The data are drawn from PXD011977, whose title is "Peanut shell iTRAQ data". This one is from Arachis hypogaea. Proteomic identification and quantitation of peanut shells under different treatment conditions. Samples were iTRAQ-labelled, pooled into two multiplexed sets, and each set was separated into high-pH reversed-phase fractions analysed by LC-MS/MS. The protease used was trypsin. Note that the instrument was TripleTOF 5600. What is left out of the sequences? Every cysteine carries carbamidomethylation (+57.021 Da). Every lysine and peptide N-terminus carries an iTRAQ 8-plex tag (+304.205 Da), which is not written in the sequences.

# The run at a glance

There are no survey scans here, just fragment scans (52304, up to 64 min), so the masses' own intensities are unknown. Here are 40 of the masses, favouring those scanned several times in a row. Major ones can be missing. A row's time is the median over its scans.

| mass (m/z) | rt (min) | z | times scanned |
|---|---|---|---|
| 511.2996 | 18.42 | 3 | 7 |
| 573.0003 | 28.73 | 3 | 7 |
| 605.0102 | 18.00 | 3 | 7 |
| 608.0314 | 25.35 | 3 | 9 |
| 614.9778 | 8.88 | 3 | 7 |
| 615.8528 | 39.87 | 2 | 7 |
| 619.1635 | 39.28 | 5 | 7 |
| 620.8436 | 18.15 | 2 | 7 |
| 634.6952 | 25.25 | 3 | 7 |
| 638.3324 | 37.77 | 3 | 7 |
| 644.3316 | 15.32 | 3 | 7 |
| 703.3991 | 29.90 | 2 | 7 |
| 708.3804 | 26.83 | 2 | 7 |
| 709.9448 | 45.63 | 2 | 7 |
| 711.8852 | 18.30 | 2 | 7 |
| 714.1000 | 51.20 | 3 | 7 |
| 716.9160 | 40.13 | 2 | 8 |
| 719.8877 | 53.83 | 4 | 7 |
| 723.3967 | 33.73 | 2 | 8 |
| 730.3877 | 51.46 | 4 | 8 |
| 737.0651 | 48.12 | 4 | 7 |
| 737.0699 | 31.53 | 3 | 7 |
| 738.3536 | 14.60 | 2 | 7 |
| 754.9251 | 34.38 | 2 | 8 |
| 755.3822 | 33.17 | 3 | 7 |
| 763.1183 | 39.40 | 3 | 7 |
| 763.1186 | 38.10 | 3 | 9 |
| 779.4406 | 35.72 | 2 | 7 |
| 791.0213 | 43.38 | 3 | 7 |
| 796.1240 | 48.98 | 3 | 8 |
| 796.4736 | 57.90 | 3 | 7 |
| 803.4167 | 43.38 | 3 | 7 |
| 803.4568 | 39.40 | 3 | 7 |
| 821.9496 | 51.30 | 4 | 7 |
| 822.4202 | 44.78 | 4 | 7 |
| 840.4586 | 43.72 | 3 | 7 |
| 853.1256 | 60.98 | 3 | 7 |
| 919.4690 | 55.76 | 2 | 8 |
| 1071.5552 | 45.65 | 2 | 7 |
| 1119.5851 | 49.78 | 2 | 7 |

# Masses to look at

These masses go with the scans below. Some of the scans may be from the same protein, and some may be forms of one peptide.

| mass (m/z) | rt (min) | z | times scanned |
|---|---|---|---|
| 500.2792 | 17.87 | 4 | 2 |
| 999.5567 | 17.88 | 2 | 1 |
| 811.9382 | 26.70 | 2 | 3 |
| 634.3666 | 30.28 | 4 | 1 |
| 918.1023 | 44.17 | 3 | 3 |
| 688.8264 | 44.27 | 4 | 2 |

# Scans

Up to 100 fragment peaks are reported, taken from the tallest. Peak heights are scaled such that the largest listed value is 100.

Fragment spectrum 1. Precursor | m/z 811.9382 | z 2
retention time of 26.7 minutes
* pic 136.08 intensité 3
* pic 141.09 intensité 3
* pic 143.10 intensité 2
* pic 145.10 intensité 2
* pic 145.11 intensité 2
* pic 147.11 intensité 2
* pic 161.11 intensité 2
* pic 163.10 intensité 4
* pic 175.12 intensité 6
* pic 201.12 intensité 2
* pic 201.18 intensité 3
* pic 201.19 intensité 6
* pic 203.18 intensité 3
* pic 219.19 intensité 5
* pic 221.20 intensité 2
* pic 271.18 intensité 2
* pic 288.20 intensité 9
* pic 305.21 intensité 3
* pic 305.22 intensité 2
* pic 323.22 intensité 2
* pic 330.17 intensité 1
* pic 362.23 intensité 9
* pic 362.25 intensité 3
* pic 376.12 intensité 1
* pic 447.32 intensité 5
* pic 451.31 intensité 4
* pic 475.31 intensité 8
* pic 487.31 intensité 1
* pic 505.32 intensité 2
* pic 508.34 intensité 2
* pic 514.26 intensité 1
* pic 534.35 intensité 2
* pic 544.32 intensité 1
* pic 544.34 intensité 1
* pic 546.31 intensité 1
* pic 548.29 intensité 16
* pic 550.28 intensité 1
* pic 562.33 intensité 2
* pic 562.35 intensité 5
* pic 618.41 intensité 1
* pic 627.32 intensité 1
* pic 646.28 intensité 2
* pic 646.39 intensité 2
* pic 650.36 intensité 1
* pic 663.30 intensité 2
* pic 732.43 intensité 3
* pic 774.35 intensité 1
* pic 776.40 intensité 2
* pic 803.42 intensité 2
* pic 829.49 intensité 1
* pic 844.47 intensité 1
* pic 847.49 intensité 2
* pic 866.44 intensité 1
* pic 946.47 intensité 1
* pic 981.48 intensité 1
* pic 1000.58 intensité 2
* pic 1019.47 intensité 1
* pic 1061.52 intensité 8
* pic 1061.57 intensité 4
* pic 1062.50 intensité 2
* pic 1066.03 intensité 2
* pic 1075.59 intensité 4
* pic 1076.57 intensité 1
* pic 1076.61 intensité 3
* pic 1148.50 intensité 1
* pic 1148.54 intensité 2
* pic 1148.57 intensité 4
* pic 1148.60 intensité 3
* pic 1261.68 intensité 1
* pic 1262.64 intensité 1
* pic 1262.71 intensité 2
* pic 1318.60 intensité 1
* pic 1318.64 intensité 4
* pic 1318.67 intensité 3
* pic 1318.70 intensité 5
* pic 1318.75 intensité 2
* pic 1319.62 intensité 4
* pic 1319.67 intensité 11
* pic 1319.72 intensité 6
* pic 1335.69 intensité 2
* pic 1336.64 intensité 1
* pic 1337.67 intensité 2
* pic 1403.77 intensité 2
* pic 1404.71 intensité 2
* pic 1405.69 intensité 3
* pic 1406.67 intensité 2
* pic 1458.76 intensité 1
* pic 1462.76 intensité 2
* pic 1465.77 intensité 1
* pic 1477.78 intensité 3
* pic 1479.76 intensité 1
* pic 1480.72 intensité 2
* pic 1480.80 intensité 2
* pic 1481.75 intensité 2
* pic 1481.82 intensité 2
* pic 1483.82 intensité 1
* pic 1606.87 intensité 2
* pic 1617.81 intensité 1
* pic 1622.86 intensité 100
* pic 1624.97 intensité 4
Putative peptide: GLSPSTLDMELR - confident
From: Uncharacterized protein (Ahy_A01g004771, A0A445EX65)
Ions assigned:
ion	m/z
y1+	175.12
y2+	288.20
y4+	548.29
y5+	663.30
y6+	776.40
y9+	1061.52
y10+	1148.57
b1+	362.23
b2+	475.31
b3+	562.35
b6+	847.49
b8+	1075.59
b10+	1335.69
y2-NH3+	271.18
y5-NH3+	646.28
y8-H2O+	946.47
b3-H2O+	544.34
b6-H2O+	829.49
a2+	447.32
a3+	534.35
parent-NH3++	803.42
internal TLD	330.17
internal DME	376.12

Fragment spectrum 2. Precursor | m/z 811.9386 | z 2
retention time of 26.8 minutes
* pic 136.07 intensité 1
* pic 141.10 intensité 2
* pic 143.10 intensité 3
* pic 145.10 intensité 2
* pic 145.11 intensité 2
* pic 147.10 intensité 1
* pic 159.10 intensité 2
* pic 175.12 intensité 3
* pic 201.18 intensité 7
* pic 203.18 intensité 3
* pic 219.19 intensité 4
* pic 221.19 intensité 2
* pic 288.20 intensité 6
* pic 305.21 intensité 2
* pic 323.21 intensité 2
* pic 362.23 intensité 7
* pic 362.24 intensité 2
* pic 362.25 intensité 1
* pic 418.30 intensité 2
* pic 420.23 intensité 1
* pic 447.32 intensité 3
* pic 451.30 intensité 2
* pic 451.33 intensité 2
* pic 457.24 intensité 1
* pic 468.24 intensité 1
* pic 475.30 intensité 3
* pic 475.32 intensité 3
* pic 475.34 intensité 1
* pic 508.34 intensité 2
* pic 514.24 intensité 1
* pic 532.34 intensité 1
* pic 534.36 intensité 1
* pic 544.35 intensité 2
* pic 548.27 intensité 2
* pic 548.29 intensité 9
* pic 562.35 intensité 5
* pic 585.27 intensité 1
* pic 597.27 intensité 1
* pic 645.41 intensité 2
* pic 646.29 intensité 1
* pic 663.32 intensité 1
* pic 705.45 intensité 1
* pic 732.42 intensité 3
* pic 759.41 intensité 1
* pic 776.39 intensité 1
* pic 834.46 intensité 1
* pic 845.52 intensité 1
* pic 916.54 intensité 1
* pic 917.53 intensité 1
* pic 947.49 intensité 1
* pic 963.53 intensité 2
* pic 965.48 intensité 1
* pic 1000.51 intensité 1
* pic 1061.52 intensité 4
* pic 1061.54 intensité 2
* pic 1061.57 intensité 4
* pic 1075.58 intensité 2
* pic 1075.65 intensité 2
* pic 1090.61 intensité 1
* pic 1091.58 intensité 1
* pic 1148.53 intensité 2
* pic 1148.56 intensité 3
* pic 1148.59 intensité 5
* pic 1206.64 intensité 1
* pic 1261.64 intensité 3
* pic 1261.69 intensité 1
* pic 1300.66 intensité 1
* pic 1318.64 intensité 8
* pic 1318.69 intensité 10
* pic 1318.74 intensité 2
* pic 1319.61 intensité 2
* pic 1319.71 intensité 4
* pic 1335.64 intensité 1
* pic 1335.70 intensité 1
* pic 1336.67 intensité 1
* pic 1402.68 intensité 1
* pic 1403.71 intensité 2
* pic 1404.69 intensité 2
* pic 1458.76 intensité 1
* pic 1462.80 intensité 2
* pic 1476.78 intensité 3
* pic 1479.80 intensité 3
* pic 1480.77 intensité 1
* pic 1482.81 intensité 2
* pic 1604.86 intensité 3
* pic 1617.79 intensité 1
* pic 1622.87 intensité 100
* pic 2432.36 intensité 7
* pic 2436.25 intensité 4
Same precursor as scan 1 and at about the same time. Shared peaks include scan 1's b10+, y1+, y2+, y4+, y5+, y6+, y9+ and y10+.
Putative peptide: GLSPSTLDMELR - confident
From: Uncharacterized protein (Ahy_A01g004771, A0A445EX65)
Ions assigned:
ion	m/z
y1+	175.12
y2+	288.20
y4+	548.29
y5+	663.32
y6+	776.39
y9+	1061.52
y10+	1148.56
y11+	1261.64
b1+	362.23
b2+	475.32
b3+	562.35
b8+	1075.58
b9+	1206.64
b10+	1335.70
y5-NH3+	646.29
b3-H2O+	544.35
a2+	447.32
a3+	534.36
parent+	1622.87
intact tag	305.21

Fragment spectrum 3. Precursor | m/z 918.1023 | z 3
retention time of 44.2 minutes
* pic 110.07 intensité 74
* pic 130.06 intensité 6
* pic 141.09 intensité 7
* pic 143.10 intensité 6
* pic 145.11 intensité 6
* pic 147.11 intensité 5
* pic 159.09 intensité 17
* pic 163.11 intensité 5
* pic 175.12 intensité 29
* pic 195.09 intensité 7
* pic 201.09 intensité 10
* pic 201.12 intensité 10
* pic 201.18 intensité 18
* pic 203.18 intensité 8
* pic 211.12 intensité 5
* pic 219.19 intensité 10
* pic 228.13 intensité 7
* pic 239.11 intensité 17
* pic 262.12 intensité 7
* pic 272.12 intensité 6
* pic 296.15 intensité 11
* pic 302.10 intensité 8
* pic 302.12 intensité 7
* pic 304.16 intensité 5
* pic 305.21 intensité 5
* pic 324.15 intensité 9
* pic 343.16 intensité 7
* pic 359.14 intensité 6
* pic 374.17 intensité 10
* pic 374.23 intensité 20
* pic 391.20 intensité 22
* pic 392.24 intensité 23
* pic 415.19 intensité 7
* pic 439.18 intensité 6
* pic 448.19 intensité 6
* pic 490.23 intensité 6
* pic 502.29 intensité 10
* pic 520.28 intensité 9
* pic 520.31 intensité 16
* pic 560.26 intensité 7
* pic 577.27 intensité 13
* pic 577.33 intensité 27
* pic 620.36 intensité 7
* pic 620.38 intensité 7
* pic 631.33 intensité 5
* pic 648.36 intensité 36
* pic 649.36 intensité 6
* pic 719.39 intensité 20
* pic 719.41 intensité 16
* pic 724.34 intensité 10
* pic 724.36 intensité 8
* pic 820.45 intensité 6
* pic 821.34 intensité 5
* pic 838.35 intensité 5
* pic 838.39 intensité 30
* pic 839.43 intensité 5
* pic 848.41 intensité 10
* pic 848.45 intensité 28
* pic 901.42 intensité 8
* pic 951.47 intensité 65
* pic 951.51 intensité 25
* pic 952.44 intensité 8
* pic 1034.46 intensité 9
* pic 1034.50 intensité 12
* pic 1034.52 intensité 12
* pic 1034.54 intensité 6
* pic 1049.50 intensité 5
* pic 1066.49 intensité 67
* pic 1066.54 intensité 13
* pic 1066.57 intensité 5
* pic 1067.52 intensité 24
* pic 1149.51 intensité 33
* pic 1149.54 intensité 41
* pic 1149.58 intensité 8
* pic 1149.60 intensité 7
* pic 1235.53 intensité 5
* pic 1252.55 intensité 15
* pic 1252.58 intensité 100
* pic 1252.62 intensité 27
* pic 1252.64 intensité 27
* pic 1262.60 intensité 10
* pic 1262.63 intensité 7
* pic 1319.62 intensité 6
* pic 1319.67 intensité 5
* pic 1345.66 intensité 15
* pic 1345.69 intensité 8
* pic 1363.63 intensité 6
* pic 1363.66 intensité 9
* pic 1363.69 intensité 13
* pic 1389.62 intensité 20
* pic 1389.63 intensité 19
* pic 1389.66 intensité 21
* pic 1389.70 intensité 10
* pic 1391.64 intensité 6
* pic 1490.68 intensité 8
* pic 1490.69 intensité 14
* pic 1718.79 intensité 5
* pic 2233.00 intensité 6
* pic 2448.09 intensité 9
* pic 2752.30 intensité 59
Putative peptide: SQGAAEADDLTHWDINFWSER - confident
From: oligopeptidase A (Ahy_A03g011221, A0A445DQ26)
Ions assigned:
ion	m/z
y1+	175.12
y2+	304.16
y3+	391.20
y4+	577.27
y5+	724.34
y6+	838.39
y7+	951.47
y8+	1066.49
y9+	1252.58
y10+	1389.63
y11+	1490.68
y13+	1718.79
y19+	2233.00
b1+	392.24
b2+	520.31
b3+	577.33
b4+	648.36
b5+	719.39
b6+	848.45
b8+	1034.50
b9+	1149.54
b10+	1262.63
b11+	1363.66
b14++	901.42
y3-NH3+	374.17
y9-NH3+	1235.53
b2-H2O+	502.29
b4-NH3+	631.33
b11-H2O+	1345.66
a6+	820.45
parent+	2752.30
internal AE	201.09
internal IN	228.13
internal TH	239.11
internal NF	262.12
internal AAE	272.12
internal HW-CO	296.15
internal HW	324.15
internal DIN	343.16
internal DINF	490.23
immonium H	110.07
immonium W	159.09
intact tag	305.21
b4+ iso1	649.36

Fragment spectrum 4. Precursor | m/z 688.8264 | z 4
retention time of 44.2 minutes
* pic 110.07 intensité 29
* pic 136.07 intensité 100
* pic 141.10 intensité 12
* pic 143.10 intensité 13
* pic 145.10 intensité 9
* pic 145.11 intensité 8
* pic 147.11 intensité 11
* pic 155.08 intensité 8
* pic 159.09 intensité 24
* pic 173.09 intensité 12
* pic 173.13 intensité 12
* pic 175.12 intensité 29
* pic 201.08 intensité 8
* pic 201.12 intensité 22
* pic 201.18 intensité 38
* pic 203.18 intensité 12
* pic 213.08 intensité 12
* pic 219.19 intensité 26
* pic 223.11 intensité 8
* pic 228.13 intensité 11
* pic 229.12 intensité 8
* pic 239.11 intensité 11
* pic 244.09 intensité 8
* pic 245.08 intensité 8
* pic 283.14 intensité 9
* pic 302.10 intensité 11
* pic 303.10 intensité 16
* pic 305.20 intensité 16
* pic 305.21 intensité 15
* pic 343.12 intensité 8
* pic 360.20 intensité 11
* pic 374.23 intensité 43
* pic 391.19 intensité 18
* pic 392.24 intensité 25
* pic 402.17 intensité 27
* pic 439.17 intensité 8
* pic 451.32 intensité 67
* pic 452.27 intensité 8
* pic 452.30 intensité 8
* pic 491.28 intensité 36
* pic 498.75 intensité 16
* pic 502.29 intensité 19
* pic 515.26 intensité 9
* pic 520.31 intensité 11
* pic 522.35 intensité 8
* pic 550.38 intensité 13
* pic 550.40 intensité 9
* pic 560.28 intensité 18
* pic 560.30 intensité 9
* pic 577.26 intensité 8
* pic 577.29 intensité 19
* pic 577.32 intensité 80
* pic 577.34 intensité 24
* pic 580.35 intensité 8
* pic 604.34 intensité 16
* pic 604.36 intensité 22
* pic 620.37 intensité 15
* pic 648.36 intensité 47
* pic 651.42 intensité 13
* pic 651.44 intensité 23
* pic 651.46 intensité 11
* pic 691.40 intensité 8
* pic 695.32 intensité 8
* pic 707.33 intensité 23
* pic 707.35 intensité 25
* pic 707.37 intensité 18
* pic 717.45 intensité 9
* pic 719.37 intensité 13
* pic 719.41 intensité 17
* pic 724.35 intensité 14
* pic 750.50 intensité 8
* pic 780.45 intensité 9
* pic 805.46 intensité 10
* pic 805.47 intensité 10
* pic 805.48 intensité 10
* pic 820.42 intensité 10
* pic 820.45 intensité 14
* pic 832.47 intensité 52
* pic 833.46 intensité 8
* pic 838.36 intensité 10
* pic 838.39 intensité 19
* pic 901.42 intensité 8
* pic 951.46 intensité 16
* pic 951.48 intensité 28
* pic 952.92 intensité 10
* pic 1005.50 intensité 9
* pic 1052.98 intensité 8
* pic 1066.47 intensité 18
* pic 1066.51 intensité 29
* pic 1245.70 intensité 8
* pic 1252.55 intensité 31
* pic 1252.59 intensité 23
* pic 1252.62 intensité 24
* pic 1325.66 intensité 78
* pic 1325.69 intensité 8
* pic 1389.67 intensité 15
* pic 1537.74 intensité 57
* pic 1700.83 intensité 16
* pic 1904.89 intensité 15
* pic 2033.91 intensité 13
The same neutral mass as scan 3, in a different charge state and at about the same time. Recurring here: scan 3's b14++, y1+, y3+, y5+, y6+, y7+, y8+ and y9+.
Putative peptide: SQGAAEADDLTHWDINFWSER - confident
From: oligopeptidase A (Ahy_A03g011221, A0A445DQ26)
Ions assigned:
ion	m/z
y1+	175.12
y3+	391.19
y5+	724.35
y6+	838.39
y7+	951.46
y8+	1066.51
y9+	1252.59
y10++	695.32
y15+	1904.89
y15++	952.92
y16+	2033.91
y17++	1052.98
b1+	392.24
b2+	520.31
b3+	577.32
b4+	648.36
b5+	719.41
b14++	901.42
b2-H2O+	502.29
b3-NH3+	560.30
a4+	620.37
internal ADD	302.10
immonium H	110.07
immonium W	159.09
Another precursor seems to contribute: ADLLDINGQIFAEQGR, charge 3, m/z 688.69; its peaks: y3+ 360.20, b2+ 491.28, y5+ 560.28, b3+ 604.36, y6+ 707.35, b5+ 832.47

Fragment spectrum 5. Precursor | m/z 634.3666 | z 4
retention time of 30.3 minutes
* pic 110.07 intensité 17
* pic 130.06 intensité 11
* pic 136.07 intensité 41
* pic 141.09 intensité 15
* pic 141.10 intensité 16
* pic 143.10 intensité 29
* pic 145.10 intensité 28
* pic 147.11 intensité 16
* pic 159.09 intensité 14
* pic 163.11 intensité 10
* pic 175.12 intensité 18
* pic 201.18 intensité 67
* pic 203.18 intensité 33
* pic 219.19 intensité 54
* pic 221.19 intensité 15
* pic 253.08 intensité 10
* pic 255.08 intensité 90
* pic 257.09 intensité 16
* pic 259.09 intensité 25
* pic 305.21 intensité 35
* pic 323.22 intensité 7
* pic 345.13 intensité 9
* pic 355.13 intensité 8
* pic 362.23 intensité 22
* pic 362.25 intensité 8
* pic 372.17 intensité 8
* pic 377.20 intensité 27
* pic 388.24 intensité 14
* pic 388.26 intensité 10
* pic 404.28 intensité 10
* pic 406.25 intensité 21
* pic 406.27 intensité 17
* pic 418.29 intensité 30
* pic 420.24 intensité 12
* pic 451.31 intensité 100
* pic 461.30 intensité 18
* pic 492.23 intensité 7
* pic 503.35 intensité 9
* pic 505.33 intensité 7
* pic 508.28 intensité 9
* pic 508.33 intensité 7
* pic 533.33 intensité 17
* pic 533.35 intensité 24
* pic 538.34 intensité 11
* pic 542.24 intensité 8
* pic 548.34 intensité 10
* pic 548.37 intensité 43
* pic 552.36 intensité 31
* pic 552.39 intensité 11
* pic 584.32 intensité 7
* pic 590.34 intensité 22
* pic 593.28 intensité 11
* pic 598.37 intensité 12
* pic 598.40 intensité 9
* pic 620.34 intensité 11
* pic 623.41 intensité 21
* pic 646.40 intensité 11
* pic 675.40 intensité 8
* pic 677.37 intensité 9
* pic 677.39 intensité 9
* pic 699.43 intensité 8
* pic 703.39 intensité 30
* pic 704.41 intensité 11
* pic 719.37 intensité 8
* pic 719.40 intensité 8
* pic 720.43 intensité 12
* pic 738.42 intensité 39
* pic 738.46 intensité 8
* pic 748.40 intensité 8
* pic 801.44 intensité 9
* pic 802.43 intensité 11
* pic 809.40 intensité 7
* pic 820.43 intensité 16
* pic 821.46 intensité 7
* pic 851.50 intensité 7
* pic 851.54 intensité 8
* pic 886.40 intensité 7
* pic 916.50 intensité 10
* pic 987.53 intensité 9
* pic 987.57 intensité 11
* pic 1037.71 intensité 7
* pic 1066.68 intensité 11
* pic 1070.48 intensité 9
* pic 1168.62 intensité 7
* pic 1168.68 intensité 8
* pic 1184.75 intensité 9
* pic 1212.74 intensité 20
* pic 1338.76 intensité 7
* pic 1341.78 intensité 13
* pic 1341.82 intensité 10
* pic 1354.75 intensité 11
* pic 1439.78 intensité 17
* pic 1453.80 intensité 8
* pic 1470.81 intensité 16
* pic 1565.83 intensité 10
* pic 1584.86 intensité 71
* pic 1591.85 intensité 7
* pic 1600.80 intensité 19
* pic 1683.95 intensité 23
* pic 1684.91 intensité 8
Putative peptide: LSQKFEENVLDATK - confident
From: oligopeptidase A (Ahy_A03g011221, A0A445DQ26)
Ions assigned:
ion	m/z
y1+	451.31
y2+	552.36
y3+	623.41
y4+	738.42
y5+	851.50
y12+++	677.39
y12++++	508.28
b1+	418.29
b2+	505.33
b4++	533.35
b5+	1212.74
b6+	1341.82
b7+	1470.81
b8+	1584.86
b9+	1683.95
y4-H2O+	720.43
b5-NH3++	598.37
b7-NH3+	1453.80
a5+	1184.75
intact tag	305.21

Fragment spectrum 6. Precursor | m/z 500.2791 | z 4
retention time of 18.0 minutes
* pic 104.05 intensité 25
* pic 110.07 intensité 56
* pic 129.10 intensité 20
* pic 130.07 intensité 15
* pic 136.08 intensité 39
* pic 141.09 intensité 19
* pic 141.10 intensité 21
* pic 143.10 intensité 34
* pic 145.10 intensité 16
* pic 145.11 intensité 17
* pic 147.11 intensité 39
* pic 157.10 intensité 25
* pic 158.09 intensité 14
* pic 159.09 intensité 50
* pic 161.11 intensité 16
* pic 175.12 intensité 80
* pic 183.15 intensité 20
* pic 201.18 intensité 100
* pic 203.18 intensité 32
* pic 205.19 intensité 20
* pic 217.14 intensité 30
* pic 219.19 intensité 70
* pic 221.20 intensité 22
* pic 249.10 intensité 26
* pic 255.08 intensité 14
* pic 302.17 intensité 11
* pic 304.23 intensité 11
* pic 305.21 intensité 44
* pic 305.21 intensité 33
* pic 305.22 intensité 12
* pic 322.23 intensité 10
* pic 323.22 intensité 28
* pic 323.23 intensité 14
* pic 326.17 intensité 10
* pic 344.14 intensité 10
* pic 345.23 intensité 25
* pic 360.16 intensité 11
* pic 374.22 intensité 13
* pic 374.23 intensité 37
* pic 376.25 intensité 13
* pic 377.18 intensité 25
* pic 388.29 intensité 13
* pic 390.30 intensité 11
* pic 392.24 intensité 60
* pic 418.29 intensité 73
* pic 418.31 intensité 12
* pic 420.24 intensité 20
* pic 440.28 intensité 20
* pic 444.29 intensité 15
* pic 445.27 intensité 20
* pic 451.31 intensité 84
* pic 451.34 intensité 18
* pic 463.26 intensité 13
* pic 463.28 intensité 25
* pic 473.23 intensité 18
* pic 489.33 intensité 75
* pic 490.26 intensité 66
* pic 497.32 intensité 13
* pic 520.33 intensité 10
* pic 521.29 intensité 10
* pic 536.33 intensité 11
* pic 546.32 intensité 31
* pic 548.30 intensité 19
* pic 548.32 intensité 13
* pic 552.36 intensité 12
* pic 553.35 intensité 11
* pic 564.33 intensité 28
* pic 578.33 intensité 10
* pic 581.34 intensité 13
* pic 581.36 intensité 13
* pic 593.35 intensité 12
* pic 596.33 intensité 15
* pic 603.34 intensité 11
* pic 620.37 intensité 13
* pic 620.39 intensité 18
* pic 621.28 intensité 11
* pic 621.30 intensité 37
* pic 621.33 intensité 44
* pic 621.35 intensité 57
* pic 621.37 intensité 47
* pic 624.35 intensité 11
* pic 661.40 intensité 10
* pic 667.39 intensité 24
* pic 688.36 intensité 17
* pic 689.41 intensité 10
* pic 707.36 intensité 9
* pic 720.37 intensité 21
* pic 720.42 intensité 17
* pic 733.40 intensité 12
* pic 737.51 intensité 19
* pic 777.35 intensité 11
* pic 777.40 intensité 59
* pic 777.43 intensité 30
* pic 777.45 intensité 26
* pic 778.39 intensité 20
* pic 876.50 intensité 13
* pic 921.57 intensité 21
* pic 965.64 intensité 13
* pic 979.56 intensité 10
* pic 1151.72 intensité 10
Putative peptide: KQGAWMDEVVAR - fairly confident
From: oligopeptidase A (Ahy_A03g011221, A0A445DQ26)
Ions assigned:
ion	m/z
y1+	175.12
y3+	345.23
y4+	444.29
y6+	688.36
b1+	737.51
b4++	497.32
y1-NH3+	158.09
immonium M	104.05
immonium W	159.09
intact tag	305.21

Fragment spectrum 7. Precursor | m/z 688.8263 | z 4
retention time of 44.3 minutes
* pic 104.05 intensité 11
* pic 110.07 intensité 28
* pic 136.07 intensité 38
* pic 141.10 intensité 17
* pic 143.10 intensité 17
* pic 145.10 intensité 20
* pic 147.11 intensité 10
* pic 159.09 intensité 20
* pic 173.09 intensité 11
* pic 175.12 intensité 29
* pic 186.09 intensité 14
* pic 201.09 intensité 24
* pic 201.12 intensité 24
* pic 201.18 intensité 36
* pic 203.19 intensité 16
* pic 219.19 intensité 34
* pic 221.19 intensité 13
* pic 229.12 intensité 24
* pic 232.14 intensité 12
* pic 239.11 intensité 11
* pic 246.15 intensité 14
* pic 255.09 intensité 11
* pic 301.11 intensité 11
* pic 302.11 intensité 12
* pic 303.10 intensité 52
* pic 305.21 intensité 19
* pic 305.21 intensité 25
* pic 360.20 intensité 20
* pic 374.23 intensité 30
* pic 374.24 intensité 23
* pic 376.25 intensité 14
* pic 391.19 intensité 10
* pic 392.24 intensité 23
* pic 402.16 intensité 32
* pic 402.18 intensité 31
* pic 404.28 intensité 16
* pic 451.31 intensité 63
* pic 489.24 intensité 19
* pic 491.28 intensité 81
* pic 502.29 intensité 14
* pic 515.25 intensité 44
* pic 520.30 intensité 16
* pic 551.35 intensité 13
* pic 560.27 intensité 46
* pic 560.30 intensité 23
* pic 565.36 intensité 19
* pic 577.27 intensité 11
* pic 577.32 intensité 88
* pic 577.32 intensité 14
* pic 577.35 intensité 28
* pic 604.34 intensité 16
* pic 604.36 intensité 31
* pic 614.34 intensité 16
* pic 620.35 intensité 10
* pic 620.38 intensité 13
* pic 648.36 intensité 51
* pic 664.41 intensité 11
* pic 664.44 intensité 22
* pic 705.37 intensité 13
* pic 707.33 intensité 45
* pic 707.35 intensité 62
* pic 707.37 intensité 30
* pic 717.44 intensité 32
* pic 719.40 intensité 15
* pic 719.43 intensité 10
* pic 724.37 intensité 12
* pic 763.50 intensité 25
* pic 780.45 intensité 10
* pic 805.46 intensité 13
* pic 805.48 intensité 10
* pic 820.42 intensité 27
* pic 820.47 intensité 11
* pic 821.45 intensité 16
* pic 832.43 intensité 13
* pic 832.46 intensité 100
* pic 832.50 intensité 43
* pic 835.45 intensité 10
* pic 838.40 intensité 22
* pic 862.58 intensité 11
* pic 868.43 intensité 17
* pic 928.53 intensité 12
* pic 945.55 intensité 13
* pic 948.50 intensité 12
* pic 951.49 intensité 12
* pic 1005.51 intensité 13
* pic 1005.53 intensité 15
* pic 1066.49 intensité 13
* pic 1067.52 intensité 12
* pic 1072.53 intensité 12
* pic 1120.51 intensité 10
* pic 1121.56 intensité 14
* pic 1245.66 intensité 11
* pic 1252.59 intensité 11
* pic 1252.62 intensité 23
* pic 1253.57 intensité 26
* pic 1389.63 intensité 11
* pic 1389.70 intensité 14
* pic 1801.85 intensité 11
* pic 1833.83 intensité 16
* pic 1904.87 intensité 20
The same precursor as scan 4 and at about the same time. The peaks in common include scan 4's b4+, b5+, y1+, y3+, y6+, y8+, y9+ and y15+.
Putative peptide: SQGAAEADDLTHWDINFWSER - confident
From: oligopeptidase A (Ahy_A03g011221, A0A445DQ26)
Ions assigned:
ion	m/z
y1+	175.12
y3+	391.19
y4+	577.27
y6+	838.40
y8+	1066.49
y9+	1252.59
y10+	1389.63
y14+	1833.83
y15+	1904.87
b1+	392.24
b2+	520.30
b3+	577.32
b4+	648.36
b5+	719.40
b14+	1801.85
b2-H2O+	502.29
b3-NH3+	560.30
immonium H	110.07
immonium W	159.09
intact tag	305.21
Another precursor seems to contribute: ADLLDINGQIFAEQGR, charge 3, m/z 688.69; its peaks: y2+ 232.14, y3+ 360.20, y4+ 489.24, b2+ 491.28, y5+ 560.27, b3+ 604.36, b4+ 717.44, b5+ 832.46, b6+ 945.55, y9+ 1005.51

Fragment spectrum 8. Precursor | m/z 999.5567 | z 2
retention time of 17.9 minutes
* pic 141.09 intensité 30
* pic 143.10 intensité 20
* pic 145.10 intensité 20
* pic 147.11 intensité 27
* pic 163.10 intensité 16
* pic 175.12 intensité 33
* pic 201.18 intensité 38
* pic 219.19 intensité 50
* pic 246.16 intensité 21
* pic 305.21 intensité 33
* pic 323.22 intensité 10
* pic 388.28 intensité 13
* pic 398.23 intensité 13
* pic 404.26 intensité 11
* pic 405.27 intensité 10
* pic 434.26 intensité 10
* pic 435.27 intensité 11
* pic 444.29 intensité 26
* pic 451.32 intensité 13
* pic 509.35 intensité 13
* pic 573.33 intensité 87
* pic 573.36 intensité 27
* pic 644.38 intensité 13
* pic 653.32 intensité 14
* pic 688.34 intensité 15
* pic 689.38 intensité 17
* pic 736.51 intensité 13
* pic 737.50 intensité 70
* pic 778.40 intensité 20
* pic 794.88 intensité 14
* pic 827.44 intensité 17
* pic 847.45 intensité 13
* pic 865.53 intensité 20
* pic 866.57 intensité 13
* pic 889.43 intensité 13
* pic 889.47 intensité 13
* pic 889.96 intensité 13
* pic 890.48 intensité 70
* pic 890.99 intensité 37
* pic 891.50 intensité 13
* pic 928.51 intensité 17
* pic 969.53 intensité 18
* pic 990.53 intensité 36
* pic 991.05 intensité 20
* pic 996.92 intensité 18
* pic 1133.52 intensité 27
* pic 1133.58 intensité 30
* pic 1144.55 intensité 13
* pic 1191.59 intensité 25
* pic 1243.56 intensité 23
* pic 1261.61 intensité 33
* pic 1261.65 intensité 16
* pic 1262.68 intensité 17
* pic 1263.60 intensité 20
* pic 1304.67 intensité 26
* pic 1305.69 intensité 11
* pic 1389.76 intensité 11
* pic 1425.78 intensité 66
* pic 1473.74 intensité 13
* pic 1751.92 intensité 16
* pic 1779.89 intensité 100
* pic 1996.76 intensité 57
The same neutral mass as scan 6, in a different charge state and at about the same time. Recurring here: that scan's b1+, y1+ and y4+.
Putative peptide: KQGAWMDEVVAR - confident
From: oligopeptidase A (Ahy_A03g011221, A0A445DQ26)
Ions assigned:
ion	m/z
y1+	175.12
y2+	246.16
y4+	444.29
y5+	573.33
y11+	1261.61
b1+	737.50
b7+	1425.78
b9++	827.44
y11-H2O+	1243.56
parent-NH3++	991.05
intact tag	305.21

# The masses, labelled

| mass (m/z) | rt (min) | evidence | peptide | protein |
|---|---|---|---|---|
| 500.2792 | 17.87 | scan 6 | KQGAWMDEVVAR | oligopeptidase A (A0A445DQ26) |
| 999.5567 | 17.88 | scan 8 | KQGAWMDEVVAR | oligopeptidase A (A0A445DQ26) |
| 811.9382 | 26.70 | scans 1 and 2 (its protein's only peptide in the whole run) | GLSPSTLDMELR | Uncharacterized protein (A0A445EX65) (rests on one peptide) |
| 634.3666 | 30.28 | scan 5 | LSQKFEENVLDATK | oligopeptidase A (A0A445DQ26) |
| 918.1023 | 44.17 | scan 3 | SQGAAEADDLTHWDINFWSER | oligopeptidase A (A0A445DQ26) |
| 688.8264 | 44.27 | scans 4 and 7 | SQGAAEADDLTHWDINFWSER | oligopeptidase A (A0A445DQ26) |

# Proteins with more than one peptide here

- Scans 3, 4, 5, 6, 7 and 8: 3 peptides of oligopeptidase A (Ahy_A03g011221, A0A445DQ26). These scans cover residues 167-180, 367-387 and 467-478 of its 739 residues.